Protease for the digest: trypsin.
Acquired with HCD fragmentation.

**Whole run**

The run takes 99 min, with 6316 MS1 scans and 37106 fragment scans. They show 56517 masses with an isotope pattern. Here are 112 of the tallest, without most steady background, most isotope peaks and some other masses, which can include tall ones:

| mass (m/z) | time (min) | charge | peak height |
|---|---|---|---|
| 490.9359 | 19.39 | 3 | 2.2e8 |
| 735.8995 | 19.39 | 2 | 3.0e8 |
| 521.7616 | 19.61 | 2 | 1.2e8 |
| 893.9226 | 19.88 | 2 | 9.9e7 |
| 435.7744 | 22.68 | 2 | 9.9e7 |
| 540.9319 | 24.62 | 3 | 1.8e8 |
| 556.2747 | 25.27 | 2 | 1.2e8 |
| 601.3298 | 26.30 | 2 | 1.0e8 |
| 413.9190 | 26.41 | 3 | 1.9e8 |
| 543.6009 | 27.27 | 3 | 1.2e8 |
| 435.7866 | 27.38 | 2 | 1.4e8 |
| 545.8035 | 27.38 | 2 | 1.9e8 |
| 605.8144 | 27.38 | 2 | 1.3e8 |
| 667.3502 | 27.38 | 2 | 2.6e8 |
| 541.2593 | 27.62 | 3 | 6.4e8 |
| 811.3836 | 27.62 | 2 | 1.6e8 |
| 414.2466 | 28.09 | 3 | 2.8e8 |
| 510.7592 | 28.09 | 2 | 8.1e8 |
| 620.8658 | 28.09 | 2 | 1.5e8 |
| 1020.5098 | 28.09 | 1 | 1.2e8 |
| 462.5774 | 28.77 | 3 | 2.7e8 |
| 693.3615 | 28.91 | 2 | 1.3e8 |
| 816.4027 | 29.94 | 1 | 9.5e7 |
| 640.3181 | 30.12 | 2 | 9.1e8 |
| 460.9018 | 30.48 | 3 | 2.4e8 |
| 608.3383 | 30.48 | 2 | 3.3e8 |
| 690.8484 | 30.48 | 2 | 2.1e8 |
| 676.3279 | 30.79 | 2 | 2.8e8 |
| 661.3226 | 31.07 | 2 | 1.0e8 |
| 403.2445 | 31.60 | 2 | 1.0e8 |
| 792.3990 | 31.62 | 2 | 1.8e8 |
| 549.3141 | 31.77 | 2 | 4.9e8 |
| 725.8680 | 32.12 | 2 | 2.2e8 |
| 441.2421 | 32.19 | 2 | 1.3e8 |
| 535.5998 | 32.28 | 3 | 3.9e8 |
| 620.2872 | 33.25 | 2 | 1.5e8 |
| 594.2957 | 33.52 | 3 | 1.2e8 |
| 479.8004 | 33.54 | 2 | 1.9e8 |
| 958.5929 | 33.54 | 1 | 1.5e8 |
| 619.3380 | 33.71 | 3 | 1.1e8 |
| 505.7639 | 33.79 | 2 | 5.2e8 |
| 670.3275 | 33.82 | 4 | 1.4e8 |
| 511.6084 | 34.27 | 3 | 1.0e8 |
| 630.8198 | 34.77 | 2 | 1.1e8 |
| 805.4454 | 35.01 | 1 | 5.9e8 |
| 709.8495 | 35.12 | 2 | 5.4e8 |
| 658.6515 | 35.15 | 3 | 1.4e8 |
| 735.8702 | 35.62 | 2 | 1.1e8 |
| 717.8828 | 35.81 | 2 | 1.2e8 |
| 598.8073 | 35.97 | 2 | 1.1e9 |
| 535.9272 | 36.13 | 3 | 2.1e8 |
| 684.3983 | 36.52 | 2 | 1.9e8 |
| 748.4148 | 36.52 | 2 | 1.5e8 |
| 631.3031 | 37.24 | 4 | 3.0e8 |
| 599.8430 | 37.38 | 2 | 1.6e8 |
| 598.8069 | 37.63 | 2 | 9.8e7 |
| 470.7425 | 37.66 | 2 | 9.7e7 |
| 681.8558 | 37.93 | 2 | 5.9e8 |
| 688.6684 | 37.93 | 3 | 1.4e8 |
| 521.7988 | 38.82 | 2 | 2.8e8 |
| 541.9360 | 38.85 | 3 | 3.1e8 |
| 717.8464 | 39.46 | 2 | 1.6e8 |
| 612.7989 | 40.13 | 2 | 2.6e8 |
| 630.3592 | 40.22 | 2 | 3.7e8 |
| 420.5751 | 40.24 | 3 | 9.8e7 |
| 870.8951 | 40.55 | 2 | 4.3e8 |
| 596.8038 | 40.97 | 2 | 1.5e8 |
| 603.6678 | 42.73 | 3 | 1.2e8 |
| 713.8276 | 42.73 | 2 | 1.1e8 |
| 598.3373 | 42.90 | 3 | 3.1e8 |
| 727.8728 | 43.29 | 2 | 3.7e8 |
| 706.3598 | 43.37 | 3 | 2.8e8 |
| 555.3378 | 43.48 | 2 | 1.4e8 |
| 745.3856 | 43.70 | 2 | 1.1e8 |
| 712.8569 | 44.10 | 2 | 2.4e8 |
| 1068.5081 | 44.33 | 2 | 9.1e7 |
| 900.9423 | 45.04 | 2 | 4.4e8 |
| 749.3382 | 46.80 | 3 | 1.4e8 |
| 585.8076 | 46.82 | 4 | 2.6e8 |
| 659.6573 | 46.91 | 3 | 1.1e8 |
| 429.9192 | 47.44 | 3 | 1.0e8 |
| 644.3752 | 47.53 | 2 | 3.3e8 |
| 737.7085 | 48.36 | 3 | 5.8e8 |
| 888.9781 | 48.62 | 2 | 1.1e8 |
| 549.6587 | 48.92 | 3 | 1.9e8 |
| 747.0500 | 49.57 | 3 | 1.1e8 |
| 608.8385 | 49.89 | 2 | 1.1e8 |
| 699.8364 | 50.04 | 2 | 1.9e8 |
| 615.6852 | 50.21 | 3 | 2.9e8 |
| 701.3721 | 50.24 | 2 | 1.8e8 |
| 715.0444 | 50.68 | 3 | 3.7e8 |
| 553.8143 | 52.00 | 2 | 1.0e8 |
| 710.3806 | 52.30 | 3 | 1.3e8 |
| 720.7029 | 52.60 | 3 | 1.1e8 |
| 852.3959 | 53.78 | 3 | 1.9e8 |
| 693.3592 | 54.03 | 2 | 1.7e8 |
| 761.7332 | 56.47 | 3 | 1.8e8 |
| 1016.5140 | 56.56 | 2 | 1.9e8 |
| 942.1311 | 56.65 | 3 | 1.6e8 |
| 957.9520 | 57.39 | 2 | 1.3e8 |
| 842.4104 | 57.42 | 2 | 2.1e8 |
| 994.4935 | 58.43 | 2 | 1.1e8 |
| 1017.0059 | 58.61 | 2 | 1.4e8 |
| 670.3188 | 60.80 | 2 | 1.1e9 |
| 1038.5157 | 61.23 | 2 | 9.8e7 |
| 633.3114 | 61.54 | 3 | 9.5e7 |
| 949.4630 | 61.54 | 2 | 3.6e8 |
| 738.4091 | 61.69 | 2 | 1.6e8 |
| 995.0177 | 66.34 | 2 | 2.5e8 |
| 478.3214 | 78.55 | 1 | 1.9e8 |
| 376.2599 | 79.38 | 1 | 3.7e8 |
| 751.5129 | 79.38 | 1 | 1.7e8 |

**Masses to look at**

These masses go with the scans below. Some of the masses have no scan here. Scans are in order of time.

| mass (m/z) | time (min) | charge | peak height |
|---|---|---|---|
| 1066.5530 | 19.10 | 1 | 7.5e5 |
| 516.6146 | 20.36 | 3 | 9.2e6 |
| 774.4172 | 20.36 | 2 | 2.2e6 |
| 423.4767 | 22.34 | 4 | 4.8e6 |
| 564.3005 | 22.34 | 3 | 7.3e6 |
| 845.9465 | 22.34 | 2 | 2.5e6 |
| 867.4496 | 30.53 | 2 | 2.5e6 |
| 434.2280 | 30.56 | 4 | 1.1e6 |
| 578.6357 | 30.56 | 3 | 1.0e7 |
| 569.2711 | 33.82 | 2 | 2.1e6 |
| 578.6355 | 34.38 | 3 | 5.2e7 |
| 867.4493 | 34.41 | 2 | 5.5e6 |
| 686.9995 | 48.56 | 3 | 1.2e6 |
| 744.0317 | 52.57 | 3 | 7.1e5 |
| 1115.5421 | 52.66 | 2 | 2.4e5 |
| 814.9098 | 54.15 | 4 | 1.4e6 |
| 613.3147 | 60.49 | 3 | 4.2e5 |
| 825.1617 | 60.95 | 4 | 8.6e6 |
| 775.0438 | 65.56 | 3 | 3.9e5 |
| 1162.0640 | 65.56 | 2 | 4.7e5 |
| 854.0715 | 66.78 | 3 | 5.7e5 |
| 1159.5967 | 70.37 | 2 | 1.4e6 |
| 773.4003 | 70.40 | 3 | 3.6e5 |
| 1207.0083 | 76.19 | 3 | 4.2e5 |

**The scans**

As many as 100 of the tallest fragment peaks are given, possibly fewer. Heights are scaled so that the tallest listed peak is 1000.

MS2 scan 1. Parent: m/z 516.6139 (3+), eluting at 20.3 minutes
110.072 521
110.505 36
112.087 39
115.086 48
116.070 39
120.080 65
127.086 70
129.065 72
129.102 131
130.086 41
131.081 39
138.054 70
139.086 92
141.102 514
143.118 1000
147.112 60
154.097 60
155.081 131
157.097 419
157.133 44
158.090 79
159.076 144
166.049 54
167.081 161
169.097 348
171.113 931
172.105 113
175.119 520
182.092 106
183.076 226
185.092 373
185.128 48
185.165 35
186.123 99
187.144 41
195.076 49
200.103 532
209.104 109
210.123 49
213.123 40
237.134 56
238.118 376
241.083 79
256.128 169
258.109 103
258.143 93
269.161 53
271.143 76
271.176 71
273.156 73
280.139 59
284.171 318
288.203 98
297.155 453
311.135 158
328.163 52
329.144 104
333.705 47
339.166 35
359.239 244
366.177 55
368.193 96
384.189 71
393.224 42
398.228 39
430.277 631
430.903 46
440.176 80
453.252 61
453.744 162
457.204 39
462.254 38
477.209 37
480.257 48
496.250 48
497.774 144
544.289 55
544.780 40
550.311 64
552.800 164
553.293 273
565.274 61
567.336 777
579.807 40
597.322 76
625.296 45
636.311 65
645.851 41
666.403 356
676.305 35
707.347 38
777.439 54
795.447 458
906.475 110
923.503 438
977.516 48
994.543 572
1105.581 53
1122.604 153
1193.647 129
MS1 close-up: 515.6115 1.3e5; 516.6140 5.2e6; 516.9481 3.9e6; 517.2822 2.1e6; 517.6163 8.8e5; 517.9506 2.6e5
Matches:
1. VASPAQAQEVHAALR (99%)
Peak identities: 175.119 is y1, 288.203 is y2, 359.239 is y3, 430.277 is y4, 567.336 is y5, 284.171 is y5++, 666.403 is y6, 333.705 is y6++, 795.447 is y7, 398.228 is y7++, 923.503 is y8, 462.254 is y8++, 994.543 is y9, 497.774 is y9++, 1122.604 is y10, 1193.647 is y11, 597.322 is y11++, 645.851 is y12++, 430.903 is y12+++, 171.113 is b2, 258.143 is b3, 158.090 is y1-NH3, 271.176 is y2-NH3, 550.311 is y5-NH3, 777.439 is y7-H2O, 906.475 is y8-NH3, 453.252 is y8-H2O++, 453.744 is y8-NH3++, 977.516 is y9-NH3, 1105.581 is y10-NH3, 552.800 is y10-H2O++, 553.293 is y10-NH3++, 143.118 is a2, 131.081 is internal AS-CO, 141.102 is internal PA-CO, 157.097 is internal SP-CO, 157.133 is internal AL-CO, 159.076 is internal AS, 167.081 is internal SP-H2O, 169.097 is internal PA, 185.092 is internal SP, 185.128 is internal AL, 200.103 is internal AQ, 209.104 is internal HA, 237.134 is internal VH, 238.118 is internal ASP-H2O, 256.128 is internal ASP, 258.109 is internal QE, 280.139 is internal HAA, 297.155 is internal PAQ, 311.135 is internal AQE-H2O, 328.163 is internal QAQ, 329.144 is internal AQE, 366.177 is internal EVH, 368.193 is internal PAQA, 384.189 is internal SPAQ, 393.224 is internal HAAL, 457.204 is internal QAQE, 496.250 is internal PAQAQ, 625.296 is internal PAQAQE, 110.072 is Imm-H, 112.087 is Imm-R-NH3

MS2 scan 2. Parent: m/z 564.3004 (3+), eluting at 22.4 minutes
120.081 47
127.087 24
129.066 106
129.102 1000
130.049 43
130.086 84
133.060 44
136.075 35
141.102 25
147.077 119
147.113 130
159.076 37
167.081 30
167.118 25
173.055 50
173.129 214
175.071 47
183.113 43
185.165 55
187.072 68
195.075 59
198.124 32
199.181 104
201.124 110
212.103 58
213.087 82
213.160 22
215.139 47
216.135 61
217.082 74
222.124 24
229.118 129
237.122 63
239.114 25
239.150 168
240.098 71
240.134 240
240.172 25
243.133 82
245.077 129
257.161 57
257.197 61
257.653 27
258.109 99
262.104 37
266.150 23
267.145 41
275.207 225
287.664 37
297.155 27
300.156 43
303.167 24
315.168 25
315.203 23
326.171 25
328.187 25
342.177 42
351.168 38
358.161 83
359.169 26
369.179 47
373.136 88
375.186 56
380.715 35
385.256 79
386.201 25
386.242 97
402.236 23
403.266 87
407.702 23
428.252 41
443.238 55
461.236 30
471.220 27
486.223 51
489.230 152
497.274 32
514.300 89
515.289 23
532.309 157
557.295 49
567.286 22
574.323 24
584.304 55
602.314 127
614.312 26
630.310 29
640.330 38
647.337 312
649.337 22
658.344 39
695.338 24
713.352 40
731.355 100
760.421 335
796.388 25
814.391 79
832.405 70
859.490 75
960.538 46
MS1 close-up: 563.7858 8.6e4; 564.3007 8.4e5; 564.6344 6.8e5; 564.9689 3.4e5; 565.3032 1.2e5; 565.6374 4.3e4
Matches:
1. SSKGELETVLDEQKK (99%)
Peak identities: 147.113 is y1, 275.207 is y2, 403.266 is y3, 532.309 is y4, 647.337 is y5, 760.421 is y6, 380.715 is y6++, 859.490 is y7, 960.538 is y8, 175.071 is b2, 303.167 is b3, 489.230 is b5, 602.314 is b6, 731.355 is b7, 832.405 is b8, 129.102 is y1-H2O, 130.086 is y1-NH3, 257.197 is y2-H2O, 385.256 is y3-H2O, 386.242 is y3-NH3, 514.300 is y4-H2O, 257.653 is y4-H2O++, 630.310 is y5-NH3, 315.168 is y5-H2O++, 342.177 is b4-H2O, 471.220 is b5-H2O, 584.304 is b6-H2O, 713.352 is b7-H2O, 814.391 is b8-H2O, 407.702 is b8-H2O++, 147.077 is a2, 461.236 is a5, 574.323 is a6, 300.156 is internal GEL, 328.187 is internal VLD, 358.161 is internal LDE, 373.136 is internal DEQ, 386.201 is internal EQK, 428.252 is internal KGEL, 486.223 is internal LDEQ

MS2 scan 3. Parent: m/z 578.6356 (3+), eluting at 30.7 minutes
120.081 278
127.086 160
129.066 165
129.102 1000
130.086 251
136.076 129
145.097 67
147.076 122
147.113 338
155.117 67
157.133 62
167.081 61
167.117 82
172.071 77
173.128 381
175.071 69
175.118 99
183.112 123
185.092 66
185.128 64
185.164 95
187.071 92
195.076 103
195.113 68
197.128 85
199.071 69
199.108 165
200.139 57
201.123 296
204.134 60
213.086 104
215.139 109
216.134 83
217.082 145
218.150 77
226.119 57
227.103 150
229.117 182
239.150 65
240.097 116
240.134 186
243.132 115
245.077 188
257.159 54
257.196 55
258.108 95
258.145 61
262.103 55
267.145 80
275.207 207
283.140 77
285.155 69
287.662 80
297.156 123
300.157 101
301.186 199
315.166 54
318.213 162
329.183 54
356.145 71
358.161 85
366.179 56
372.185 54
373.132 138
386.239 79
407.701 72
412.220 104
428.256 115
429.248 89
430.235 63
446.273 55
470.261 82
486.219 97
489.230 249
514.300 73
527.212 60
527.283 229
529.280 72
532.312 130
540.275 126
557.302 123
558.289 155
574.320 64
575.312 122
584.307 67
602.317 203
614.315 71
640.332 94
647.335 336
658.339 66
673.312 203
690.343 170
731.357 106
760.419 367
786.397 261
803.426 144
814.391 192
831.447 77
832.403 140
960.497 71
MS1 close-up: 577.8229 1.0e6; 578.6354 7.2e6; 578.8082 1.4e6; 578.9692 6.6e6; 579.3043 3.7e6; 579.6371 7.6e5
Against scan 2, the neutral mass is about 43.01 Da heavier. Shared peaks include scan 2's b2, b5, b6, b7, b8 and y1. Moved by the same mass: scan 2's y2 to 318.213, y3 to 446.273, y4 to 575.312, y5 to 690.343, y6 to 803.426.
Matches:
1. SSKGELETVLDEQK[Carbamyl]K (90%)
Peak identities: 147.113 is y1, 318.213 is y2, 446.273 is y3, 575.312 is y4, 690.343 is y5, 803.426 is y6, 175.071 is b2, 489.230 is b5, 602.317 is b6, 731.357 is b7, 366.179 is b7++, 832.403 is b8, 129.102 is y1-H2O, 130.086 is y1-NH3, 301.186 is y2-NH3, 429.248 is y3-NH3, 557.302 is y4-H2O, 558.289 is y4-NH3, 673.312 is y5-NH3, 786.397 is y6-NH3, 285.155 is b3-H2O, 584.307 is b6-H2O, 814.391 is b8-H2O, 407.701 is b8-H2O++, 147.076 is a2, 574.320 is a6, 297.156 is internal KGE-H2O, 300.157 is internal GEL, 315.166 is internal KGE, 358.161 is internal LDE, 373.132 is internal DEQ, 486.219 is internal LDEQ

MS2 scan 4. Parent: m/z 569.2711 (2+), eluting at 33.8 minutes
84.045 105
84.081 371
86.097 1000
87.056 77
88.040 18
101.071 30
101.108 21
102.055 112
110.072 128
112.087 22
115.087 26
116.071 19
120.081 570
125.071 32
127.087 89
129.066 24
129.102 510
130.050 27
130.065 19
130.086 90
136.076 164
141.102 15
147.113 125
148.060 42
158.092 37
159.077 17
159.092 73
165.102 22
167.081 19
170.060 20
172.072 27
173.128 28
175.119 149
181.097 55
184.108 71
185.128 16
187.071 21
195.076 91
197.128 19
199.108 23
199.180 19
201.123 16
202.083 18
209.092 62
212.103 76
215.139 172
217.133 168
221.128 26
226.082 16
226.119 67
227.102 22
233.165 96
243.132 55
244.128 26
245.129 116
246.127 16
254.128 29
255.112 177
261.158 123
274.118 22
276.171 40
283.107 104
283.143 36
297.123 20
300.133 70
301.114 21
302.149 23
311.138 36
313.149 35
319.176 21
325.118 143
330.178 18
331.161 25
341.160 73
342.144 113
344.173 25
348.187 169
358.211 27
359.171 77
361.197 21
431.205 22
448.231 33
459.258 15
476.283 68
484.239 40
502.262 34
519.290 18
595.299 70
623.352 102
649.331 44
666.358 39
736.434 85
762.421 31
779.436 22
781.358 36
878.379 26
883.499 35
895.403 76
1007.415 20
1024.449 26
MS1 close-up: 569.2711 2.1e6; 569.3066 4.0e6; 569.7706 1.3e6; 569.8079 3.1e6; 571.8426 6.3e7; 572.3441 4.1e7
Matches:
1. IENGEFSWR (99%)
Peak identities: 175.119 is y1, 361.197 is y2, 448.231 is y3, 595.299 is y4, 781.358 is y6, 895.403 is y7, 1024.449 is y8, 243.132 is b2, 158.092 is y1-NH3, 344.173 is y2-NH3, 431.205 is y3-NH3, 878.379 is y7-NH3, 1007.415 is y8-NH3, 215.139 is a2, 301.114 is internal ENG, 84.045 is Imm-E-H2O, 86.097 is Imm-L/I, 87.056 is Imm-N, 102.055 is Imm-E, 112.087 is Imm-R-NH3, 120.081 is Imm-F, 159.092 is Imm-W

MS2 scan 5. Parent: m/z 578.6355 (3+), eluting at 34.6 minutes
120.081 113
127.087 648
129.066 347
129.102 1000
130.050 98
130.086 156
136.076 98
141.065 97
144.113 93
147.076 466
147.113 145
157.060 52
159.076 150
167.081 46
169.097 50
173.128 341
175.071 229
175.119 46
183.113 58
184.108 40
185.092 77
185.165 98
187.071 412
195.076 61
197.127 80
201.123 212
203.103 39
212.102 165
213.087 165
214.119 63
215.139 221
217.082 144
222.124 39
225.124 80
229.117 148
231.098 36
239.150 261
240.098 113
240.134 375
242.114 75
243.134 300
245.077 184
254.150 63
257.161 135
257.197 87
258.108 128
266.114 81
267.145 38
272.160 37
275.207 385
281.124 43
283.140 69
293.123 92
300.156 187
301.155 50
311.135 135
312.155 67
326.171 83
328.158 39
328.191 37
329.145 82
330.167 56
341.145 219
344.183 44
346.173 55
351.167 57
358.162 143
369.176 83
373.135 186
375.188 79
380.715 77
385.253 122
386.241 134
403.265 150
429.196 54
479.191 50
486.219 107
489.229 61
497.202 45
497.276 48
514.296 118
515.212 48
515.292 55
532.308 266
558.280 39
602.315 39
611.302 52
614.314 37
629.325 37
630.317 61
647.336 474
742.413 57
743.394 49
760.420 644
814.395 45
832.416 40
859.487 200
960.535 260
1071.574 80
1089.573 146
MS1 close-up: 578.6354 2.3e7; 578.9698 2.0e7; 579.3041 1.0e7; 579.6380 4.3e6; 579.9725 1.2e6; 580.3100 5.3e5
Against scan 2, the neutral mass is about 43.01 Da heavier. Recurring here: that scan's y2, y3, y4, y5, y6, y6++, y7 and y8. Shifted by that mass: scan 2's b3 to 346.173.
Matches:
1. SSK[Carbamyl]GELETVLDEQKK (90%)
Peak identities: 147.113 is y1, 275.207 is y2, 403.265 is y3, 532.308 is y4, 647.336 is y5, 760.420 is y6, 380.715 is y6++, 859.487 is y7, 960.535 is y8, 1089.573 is y9, 175.071 is b2, 346.173 is b3, 129.102 is y1-H2O, 130.086 is y1-NH3, 257.197 is y2-H2O, 385.253 is y3-H2O, 386.241 is y3-NH3, 514.296 is y4-H2O, 629.325 is y5-H2O, 742.413 is y6-H2O, 743.394 is y6-NH3, 1071.574 is y9-H2O, 157.060 is b2-H2O, 328.158 is b3-H2O, 329.145 is b3-NH3, 515.212 is b5-NH3, 258.108 is b5-NH3++, 147.076 is a2, 300.156 is internal GEL, 312.155 is internal ETV-H2O, 326.171 is internal LET-H2O, 330.167 is internal ETV, 344.183 is internal LET, 358.162 is internal LDE, 373.135 is internal DEQ, 429.196 is internal GELE, 486.219 is internal LDEQ

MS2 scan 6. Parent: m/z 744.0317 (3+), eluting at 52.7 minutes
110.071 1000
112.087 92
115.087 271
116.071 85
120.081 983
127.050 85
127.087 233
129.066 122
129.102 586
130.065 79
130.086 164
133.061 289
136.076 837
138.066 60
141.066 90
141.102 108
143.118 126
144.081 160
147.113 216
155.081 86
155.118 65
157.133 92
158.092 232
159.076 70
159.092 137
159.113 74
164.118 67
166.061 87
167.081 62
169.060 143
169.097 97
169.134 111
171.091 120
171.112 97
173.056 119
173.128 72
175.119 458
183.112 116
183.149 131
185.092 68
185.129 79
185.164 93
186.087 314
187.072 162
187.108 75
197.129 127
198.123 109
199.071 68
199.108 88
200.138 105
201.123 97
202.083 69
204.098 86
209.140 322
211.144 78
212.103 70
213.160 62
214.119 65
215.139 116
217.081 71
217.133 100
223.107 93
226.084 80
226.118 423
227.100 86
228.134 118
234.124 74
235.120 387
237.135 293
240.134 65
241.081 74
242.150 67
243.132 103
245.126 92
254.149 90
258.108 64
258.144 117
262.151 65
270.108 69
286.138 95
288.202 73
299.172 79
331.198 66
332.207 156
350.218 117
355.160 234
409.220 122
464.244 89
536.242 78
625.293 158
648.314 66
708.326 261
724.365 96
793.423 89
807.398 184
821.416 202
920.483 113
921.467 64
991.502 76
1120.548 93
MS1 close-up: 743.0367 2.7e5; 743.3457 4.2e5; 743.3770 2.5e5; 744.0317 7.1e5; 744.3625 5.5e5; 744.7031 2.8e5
Matches:
1. HVIENDLPQEALM[Oxidation]VSEFSR (99%)
Peak identities: 175.119 is y1, 262.151 is y2, 409.220 is y3, 625.293 is y5, 724.365 is y6, 237.135 is b2, 350.218 is b3, 240.134 is b4++, 708.326 is b6, 821.416 is b7, 158.092 is y1-NH3, 245.126 is y2-NH3, 807.398 is y7-CH4SO, 920.483 is y8-CH4SO, 332.207 is b3-H2O, 209.140 is a2, 793.423 is a7, 355.160 is internal PQE, 110.071 is Imm-H, 112.087 is Imm-R-NH3, 120.081 is Imm-F

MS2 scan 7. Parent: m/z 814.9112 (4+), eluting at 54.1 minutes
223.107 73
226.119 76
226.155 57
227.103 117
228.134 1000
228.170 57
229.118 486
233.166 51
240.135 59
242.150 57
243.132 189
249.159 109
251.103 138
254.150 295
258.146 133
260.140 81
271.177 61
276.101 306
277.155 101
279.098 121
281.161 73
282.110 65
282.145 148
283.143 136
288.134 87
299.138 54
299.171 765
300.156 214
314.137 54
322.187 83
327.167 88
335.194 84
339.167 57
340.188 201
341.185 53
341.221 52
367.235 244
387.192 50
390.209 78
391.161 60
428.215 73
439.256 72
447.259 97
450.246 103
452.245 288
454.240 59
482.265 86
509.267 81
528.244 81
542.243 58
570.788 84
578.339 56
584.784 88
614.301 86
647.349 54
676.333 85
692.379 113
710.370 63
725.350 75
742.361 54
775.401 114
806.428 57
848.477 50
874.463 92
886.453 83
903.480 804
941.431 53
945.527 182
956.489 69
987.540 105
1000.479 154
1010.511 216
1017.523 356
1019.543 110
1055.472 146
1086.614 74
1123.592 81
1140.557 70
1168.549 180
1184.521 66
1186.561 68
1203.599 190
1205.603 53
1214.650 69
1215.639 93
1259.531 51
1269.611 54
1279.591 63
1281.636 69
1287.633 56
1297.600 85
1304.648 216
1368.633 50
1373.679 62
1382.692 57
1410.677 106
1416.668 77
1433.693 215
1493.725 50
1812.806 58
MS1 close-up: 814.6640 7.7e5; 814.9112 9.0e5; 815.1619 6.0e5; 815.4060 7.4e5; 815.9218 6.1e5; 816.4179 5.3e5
Matches:
1. LNALEPDNRIESEGGLIETWNPNNKQFR with an M+2 precursor (85%)
Peak identities: 322.187 is y2, 450.246 is y3, 578.339 is y4, 692.379 is y5, 806.428 is y6, 903.480 is y7, 452.245 is y7++, 1017.523 is y8, 509.267 is y8++, 1203.599 is y9, 1304.648 is y10, 1433.693 is y11, 228.134 is b2, 299.171 is b3, 886.453 is y7-NH3, 1287.633 is y10-NH3, 1416.668 is y11-NH3, 281.161 is b3-H2O, 282.145 is b3-NH3, 271.177 is a3, 340.188 is internal LEP, 341.221 is internal GGLI, 428.215 is internal NALE, 454.240 is internal PNNK

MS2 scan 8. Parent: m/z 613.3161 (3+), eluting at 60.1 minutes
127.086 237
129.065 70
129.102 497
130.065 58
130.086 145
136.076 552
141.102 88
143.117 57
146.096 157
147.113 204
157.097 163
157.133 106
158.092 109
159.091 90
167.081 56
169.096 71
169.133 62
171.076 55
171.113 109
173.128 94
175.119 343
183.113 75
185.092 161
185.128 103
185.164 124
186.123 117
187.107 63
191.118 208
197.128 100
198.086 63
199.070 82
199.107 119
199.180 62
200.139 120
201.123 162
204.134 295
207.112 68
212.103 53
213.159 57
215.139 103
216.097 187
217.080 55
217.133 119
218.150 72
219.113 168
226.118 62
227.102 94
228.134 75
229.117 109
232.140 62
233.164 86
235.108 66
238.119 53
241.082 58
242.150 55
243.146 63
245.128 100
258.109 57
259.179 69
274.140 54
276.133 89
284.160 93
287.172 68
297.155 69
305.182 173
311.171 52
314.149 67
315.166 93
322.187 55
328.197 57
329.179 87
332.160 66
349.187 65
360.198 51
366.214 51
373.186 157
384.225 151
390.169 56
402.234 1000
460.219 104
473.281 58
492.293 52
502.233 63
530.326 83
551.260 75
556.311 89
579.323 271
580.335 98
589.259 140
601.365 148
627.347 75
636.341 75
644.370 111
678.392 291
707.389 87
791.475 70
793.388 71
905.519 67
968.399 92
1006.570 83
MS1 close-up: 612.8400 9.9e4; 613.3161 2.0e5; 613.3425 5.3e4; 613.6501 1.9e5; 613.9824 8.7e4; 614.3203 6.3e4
Matches:
1. SPFQEYTDLLAK[Carbamyl]PTGK (90%)
Peak identities: 147.113 is y1, 204.134 is y2, 305.182 is y3, 402.234 is y4, 287.172 is y5++, 644.370 is y6, 185.092 is b2, 332.160 is b3, 460.219 is b4, 589.259 is b5, 968.399 is b8, 129.102 is y1-H2O, 130.086 is y1-NH3, 186.123 is y2-H2O, 187.107 is y2-NH3, 384.225 is y4-H2O, 556.311 is y5-NH3, 627.347 is y6-NH3, 167.081 is b2-H2O, 314.149 is b3-H2O, 157.097 is a2, 373.186 is internal PFQ, 502.233 is internal PFQE, 136.076 is Imm-Y

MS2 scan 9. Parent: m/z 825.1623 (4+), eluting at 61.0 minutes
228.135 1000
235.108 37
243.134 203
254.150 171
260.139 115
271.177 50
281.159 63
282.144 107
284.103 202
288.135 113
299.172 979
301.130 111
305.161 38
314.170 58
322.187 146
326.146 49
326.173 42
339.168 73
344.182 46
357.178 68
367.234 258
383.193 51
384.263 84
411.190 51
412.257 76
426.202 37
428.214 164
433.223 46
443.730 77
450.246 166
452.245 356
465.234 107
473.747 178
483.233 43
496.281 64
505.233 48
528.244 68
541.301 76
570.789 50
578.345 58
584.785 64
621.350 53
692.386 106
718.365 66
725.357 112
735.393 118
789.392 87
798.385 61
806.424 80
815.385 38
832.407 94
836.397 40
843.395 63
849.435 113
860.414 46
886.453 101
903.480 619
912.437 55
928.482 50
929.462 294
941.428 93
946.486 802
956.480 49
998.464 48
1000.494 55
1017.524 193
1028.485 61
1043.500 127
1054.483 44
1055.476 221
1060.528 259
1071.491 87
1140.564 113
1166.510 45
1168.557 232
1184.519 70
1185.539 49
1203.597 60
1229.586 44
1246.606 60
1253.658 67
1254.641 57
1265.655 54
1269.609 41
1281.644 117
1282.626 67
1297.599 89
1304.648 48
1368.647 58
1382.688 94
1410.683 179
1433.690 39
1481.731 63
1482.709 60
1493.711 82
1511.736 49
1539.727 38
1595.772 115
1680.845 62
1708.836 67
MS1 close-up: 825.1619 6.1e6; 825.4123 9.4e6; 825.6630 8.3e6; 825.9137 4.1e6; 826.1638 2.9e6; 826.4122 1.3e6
Matches: unidentified

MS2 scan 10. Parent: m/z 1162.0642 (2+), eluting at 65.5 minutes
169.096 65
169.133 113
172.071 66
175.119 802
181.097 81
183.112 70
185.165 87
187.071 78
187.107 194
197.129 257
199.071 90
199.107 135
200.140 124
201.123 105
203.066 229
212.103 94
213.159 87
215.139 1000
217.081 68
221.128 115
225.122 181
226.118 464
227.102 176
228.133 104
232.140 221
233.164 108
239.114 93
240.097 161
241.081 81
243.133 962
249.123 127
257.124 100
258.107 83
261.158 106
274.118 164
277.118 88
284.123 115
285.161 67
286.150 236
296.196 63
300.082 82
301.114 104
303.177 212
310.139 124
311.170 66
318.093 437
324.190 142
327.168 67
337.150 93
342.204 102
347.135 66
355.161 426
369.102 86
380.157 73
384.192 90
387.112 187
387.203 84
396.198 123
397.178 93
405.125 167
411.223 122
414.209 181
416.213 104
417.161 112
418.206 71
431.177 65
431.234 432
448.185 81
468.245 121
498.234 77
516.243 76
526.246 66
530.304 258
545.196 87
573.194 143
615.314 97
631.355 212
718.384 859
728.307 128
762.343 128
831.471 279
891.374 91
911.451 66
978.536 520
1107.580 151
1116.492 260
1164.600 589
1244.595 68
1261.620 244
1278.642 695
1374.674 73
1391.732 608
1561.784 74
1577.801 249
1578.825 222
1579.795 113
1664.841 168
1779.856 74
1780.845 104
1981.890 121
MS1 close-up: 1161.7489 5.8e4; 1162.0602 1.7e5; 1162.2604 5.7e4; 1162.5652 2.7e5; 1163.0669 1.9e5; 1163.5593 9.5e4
Matches:
1. ELVSDDSWLNGEFISTVQQR (99%)
Peak identities: 175.119 is y1, 303.177 is y2, 431.234 is y3, 530.304 is y4, 631.355 is y5, 718.384 is y6, 831.471 is y7, 978.536 is y8, 1107.580 is y9, 1164.600 is y10, 1278.642 is y11, 1391.732 is y12, 1577.801 is y13, 1664.841 is y14, 1779.856 is y15, 243.133 is b2, 342.204 is b3, 286.150 is y2-NH3, 414.209 is y3-NH3, 1261.620 is y11-NH3, 225.122 is b2-H2O, 324.190 is b3-H2O, 411.223 is b4-H2O, 526.246 is b5-H2O, 728.307 is b7-H2O, 215.139 is a2, 169.096 is internal VS-H2O, 172.071 is internal NG, 183.112 is internal IS-H2O, 185.165 is internal LV-CO, 187.071 is internal GE, 187.107 is internal VS, 200.140 is internal LN-CO, 201.123 is internal IS, 203.066 is internal SD, 213.159 is internal LV, 228.133 is internal LN, 233.164 is internal FI-CO, 249.123 is internal EF-CO, 257.124 is internal QQ, 261.158 is internal FI, 274.118 is internal SW, 277.118 is internal EF, 300.082 is internal SDD-H2O, 301.114 is internal NGE, 318.093 is internal SDD, 387.203 is internal SWL, 405.125 is internal SDDS, 416.213 is internal STVQ, 417.161 is internal VSDD, 448.185 is internal NGEF, 1780.845 is y15 M+1

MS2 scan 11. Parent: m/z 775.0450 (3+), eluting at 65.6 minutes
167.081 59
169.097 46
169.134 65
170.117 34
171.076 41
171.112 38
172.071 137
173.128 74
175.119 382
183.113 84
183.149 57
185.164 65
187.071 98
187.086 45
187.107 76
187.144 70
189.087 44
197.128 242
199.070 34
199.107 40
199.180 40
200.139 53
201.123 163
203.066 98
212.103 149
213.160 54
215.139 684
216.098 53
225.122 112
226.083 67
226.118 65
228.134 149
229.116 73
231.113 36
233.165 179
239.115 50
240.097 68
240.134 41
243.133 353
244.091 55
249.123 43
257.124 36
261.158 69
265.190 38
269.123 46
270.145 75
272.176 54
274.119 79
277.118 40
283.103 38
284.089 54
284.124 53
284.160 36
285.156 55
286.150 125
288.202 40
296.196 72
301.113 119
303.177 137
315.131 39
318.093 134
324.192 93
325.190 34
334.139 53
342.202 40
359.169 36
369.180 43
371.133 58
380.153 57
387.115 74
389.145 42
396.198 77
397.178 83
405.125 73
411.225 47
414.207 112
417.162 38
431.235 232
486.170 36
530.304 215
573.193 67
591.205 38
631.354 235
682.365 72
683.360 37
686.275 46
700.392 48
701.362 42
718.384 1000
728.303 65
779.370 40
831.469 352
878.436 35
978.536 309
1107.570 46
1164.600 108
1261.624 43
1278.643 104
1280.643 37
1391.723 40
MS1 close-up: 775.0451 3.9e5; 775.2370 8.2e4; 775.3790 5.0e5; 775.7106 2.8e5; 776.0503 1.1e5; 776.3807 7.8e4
The same neutral mass as scan 10, in a different charge state and at about the same time. The peaks in common include that scan's y5, y6, y7, y8, y9, y10, y11 and y12.
Matches:
1. ELVSDDSWLNGEFISTVQQR (99%)
Peak identities: 175.119 is y1, 303.177 is y2, 431.235 is y3, 530.304 is y4, 631.354 is y5, 718.384 is y6, 831.469 is y7, 978.536 is y8, 1107.570 is y9, 1164.600 is y10, 1278.643 is y11, 1391.723 is y12, 243.133 is b2, 342.202 is b3, 286.150 is y2-NH3, 414.207 is y3-NH3, 701.362 is y6-NH3, 1261.624 is y11-NH3, 225.122 is b2-H2O, 324.192 is b3-H2O, 411.225 is b4-H2O, 728.303 is b7-H2O, 215.139 is a2, 169.097 is internal VS-H2O, 171.076 is internal ST-H2O, 172.071 is internal NG, 173.128 is internal IS-CO, 183.113 is internal IS-H2O, 185.164 is internal LV-CO, 187.071 is internal GE, 187.107 is internal VS, 189.087 is internal ST, 200.139 is internal LN-CO, 201.123 is internal IS, 203.066 is internal SD, 213.160 is internal LV, 228.134 is internal LN, 233.165 is internal FI-CO, 249.123 is internal EF-CO, 257.124 is internal QQ, 261.158 is internal FI, 274.119 is internal SW, 277.118 is internal EF, 283.103 is internal NGE-H2O, 285.156 is internal LNG, 301.113 is internal NGE, 318.093 is internal SDD, 334.139 is internal GEF, 371.133 is internal DSW-H2O, 389.145 is internal DSW, 405.125 is internal SDDS, 417.162 is internal VSDD

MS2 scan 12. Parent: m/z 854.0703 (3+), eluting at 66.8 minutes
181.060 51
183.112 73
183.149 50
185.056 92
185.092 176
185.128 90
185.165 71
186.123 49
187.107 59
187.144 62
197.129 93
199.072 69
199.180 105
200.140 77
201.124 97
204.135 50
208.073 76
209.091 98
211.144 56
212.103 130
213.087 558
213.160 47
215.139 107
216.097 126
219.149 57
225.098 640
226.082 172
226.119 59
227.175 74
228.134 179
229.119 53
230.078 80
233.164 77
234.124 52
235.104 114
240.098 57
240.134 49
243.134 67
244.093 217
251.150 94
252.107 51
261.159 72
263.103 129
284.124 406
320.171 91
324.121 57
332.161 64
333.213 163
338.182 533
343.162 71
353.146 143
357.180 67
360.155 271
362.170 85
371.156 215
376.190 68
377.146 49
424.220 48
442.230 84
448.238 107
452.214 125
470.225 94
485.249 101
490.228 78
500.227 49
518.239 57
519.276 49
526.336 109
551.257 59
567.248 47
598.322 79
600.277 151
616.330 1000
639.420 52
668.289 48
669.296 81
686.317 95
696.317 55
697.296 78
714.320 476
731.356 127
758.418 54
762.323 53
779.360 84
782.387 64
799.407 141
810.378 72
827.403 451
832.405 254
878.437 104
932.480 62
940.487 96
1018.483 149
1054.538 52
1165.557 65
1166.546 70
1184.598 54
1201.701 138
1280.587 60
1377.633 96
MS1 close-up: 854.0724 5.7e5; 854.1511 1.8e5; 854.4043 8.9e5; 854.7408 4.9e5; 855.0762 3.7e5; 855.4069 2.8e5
Matches:
1. SHLFDNIINEPDFWTDPADSVK (99%)
Peak identities: 333.213 is y3, 448.238 is y4, 519.276 is y5, 616.330 is y6, 731.356 is y7, 832.405 is y8, 1018.483 is y9, 1165.557 is y10, 1280.587 is y11, 1377.633 is y12, 225.098 is b2, 338.182 is b3, 485.249 is b4, 600.277 is b5, 714.320 is b6, 827.403 is b7, 940.487 is b8, 1054.538 is b9, 598.322 is y6-H2O, 357.180 is y7-H2O++, 320.171 is b3-H2O, 234.124 is b4-H2O++, 696.317 is b6-H2O, 697.296 is b6-NH3, 810.378 is b7-NH3, 1166.546 is b10-NH3, 799.407 is a7, 185.092 is internal PD-CO, 187.107 is internal SV, 199.180 is internal II-CO, 200.140 is internal NI-CO, 213.087 is internal PD, 216.097 is internal NE-CO, 226.082 is internal NE-H2O, 227.175 is internal II, 228.134 is internal NI, 230.078 is internal DN, 233.164 is internal LF-CO, 244.093 is internal NE, 251.150 is internal HL, 261.159 is internal LF, 263.103 is internal FD, 284.124 is internal DPA, 343.162 is internal DNI, 360.155 is internal PDF, 371.156 is internal PADS, 376.190 is internal LFD, 377.146 is internal FDN, 470.225 is internal PADSV, 490.228 is internal LFDN

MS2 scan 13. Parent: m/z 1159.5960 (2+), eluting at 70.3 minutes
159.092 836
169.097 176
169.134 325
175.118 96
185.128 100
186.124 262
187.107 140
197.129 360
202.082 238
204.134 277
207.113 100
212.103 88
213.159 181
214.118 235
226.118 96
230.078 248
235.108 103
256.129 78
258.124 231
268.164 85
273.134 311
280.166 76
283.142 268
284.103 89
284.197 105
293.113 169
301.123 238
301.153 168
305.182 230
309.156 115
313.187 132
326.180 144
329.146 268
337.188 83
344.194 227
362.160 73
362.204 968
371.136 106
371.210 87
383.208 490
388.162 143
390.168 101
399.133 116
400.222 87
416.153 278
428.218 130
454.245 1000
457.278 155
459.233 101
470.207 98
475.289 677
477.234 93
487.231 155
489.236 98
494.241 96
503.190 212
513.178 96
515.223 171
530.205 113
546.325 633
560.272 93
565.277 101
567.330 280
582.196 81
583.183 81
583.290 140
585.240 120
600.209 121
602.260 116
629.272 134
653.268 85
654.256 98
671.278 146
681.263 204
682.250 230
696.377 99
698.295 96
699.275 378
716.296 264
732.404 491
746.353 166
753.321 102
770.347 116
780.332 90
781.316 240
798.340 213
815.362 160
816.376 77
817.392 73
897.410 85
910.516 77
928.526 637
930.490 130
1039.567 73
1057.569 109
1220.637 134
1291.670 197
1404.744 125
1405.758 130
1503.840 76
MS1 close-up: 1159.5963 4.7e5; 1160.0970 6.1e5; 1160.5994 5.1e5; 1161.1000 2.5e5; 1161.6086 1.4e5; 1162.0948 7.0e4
Matches:
1. VSNWDNVVLAYEPVWAIGTGK (99%)
Peak identities: 204.134 is y2, 305.182 is y3, 362.204 is y4, 475.289 is y5, 546.325 is y6, 732.404 is y7, 928.526 is y9, 1057.569 is y10, 1220.637 is y11, 1291.670 is y12, 1404.744 is y13, 1503.840 is y14, 187.107 is b2, 301.153 is b3, 487.231 is b4, 602.260 is b5, 716.296 is b6, 815.362 is b7, 186.124 is y2-H2O, 344.194 is y4-H2O, 457.278 is y5-H2O, 910.516 is y9-H2O, 1039.567 is y10-H2O, 169.097 is b2-H2O, 283.142 is b3-H2O, 470.207 is b4-NH3, 585.240 is b5-NH3, 698.295 is b6-H2O, 699.275 is b6-NH3, 798.340 is b7-NH3, 897.410 is b8-NH3, 459.233 is a4, 169.134 is internal PV-CO, 185.128 is internal LA, 197.129 is internal PV, 202.082 is internal SN, 207.113 is internal AY-CO, 213.159 is internal VL, 214.118 is internal NV, 230.078 is internal DN, 235.108 is internal AY, 258.124 is internal WA, 284.197 is internal VLA, 293.113 is internal YE, 313.187 is internal NVV, 329.146 is internal DNV, 371.210 is internal WAI, 383.208 is internal PVW, 388.162 is internal SNW, 390.168 is internal YEP, 428.218 is internal DNVV, 454.245 is internal PVWA, 477.234 is internal LAYE, 489.236 is internal YEPV, 503.190 is internal SNWD, 515.223 is internal WDNV, 567.330 is internal PVWAI, 159.092 is Imm-W, 1405.758 is y13 M+1

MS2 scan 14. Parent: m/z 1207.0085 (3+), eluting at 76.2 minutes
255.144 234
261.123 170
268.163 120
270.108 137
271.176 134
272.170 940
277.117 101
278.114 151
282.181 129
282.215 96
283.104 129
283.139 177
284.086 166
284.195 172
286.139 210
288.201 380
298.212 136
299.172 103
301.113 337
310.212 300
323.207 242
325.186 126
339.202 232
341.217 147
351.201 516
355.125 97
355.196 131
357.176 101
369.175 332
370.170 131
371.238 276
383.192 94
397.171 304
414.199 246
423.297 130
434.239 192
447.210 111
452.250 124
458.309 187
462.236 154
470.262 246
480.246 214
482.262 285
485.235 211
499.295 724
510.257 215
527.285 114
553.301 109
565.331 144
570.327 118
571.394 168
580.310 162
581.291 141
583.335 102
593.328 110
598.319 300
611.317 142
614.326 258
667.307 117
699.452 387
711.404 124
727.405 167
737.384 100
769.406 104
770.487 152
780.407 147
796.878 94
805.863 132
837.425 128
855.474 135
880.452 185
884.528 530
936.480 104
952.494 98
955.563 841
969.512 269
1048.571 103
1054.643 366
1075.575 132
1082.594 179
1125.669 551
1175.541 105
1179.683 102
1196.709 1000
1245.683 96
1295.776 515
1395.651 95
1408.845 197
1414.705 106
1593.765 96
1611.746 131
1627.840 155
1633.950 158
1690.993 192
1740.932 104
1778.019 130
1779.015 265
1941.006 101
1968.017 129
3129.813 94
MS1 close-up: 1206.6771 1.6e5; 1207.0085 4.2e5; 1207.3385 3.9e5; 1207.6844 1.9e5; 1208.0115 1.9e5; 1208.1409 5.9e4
Matches:
1. GILGFEYGIVQAPLGPDISGPQLVAAVANAGALGLLR with an M+1 precursor (95%)
Peak identities: 288.201 is y2, 458.309 is y4, 571.394 is y5, 699.452 is y7, 770.487 is y8, 884.528 is y9, 955.563 is y10, 1054.643 is y11, 1125.669 is y12, 1196.709 is y13, 1295.776 is y14, 1408.845 is y15, 1633.950 is y17, 1690.993 is y18, 1778.019 is y19, 284.195 is b3, 341.217 is b4, 837.425 is b8, 271.176 is y2-NH3, 1179.683 is y13-NH3, 323.207 is b4-H2O, 1968.017 is b20-NH3, 268.163 is internal PLG, 270.108 is internal GPD, 282.181 is internal APL, 283.139 is internal GPQ, 299.172 is internal VQA, 339.202 is internal PQL, 355.196 is internal ISGP, 370.170 is internal SGPQ, 383.192 is internal LGPD, 480.246 is internal PLGPD, 593.328 is internal PLGPDI, 1779.015 is y19 M+1

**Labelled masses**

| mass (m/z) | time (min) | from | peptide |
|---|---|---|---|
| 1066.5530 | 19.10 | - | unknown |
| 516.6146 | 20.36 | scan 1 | VASPAQAQEVHAALR |
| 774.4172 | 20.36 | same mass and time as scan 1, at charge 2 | VASPAQAQEVHAALR |
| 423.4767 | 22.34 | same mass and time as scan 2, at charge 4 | SSKGELETVLDEQKK |
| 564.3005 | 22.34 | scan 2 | SSKGELETVLDEQKK |
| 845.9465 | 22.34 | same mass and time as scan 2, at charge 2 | SSKGELETVLDEQKK |
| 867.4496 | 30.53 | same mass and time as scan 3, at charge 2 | SSKGELETVLDEQK[Carbamyl]K |
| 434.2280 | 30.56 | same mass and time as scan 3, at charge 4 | SSKGELETVLDEQK[Carbamyl]K |
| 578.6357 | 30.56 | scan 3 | SSKGELETVLDEQK[Carbamyl]K |
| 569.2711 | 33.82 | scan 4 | IENGEFSWR |
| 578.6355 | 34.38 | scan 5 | SSK[Carbamyl]GELETVLDEQKK |
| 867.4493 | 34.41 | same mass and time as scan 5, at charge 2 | SSK[Carbamyl]GELETVLDEQKK |
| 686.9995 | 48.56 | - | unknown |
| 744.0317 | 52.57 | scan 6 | HVIENDLPQEALM[Oxidation]VSEFSR |
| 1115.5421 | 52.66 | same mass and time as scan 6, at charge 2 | HVIENDLPQEALM[Oxidation]VSEFSR |
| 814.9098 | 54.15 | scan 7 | LNALEPDNRIESEGGLIETWNPNNKQFR with an M+2 precursor |
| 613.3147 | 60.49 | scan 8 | SPFQEYTDLLAK[Carbamyl]PTGK |
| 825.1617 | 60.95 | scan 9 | unknown |
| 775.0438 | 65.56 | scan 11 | ELVSDDSWLNGEFISTVQQR |
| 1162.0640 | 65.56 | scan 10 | ELVSDDSWLNGEFISTVQQR |
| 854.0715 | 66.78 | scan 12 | SHLFDNIINEPDFWTDPADSVK |
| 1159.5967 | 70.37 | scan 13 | VSNWDNVVLAYEPVWAIGTGK |
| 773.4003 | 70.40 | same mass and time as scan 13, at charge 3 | VSNWDNVVLAYEPVWAIGTGK |
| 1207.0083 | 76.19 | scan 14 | GILGFEYGIVQAPLGPDISGPQLVAAVANAGALGLLR with an M+1 precursor |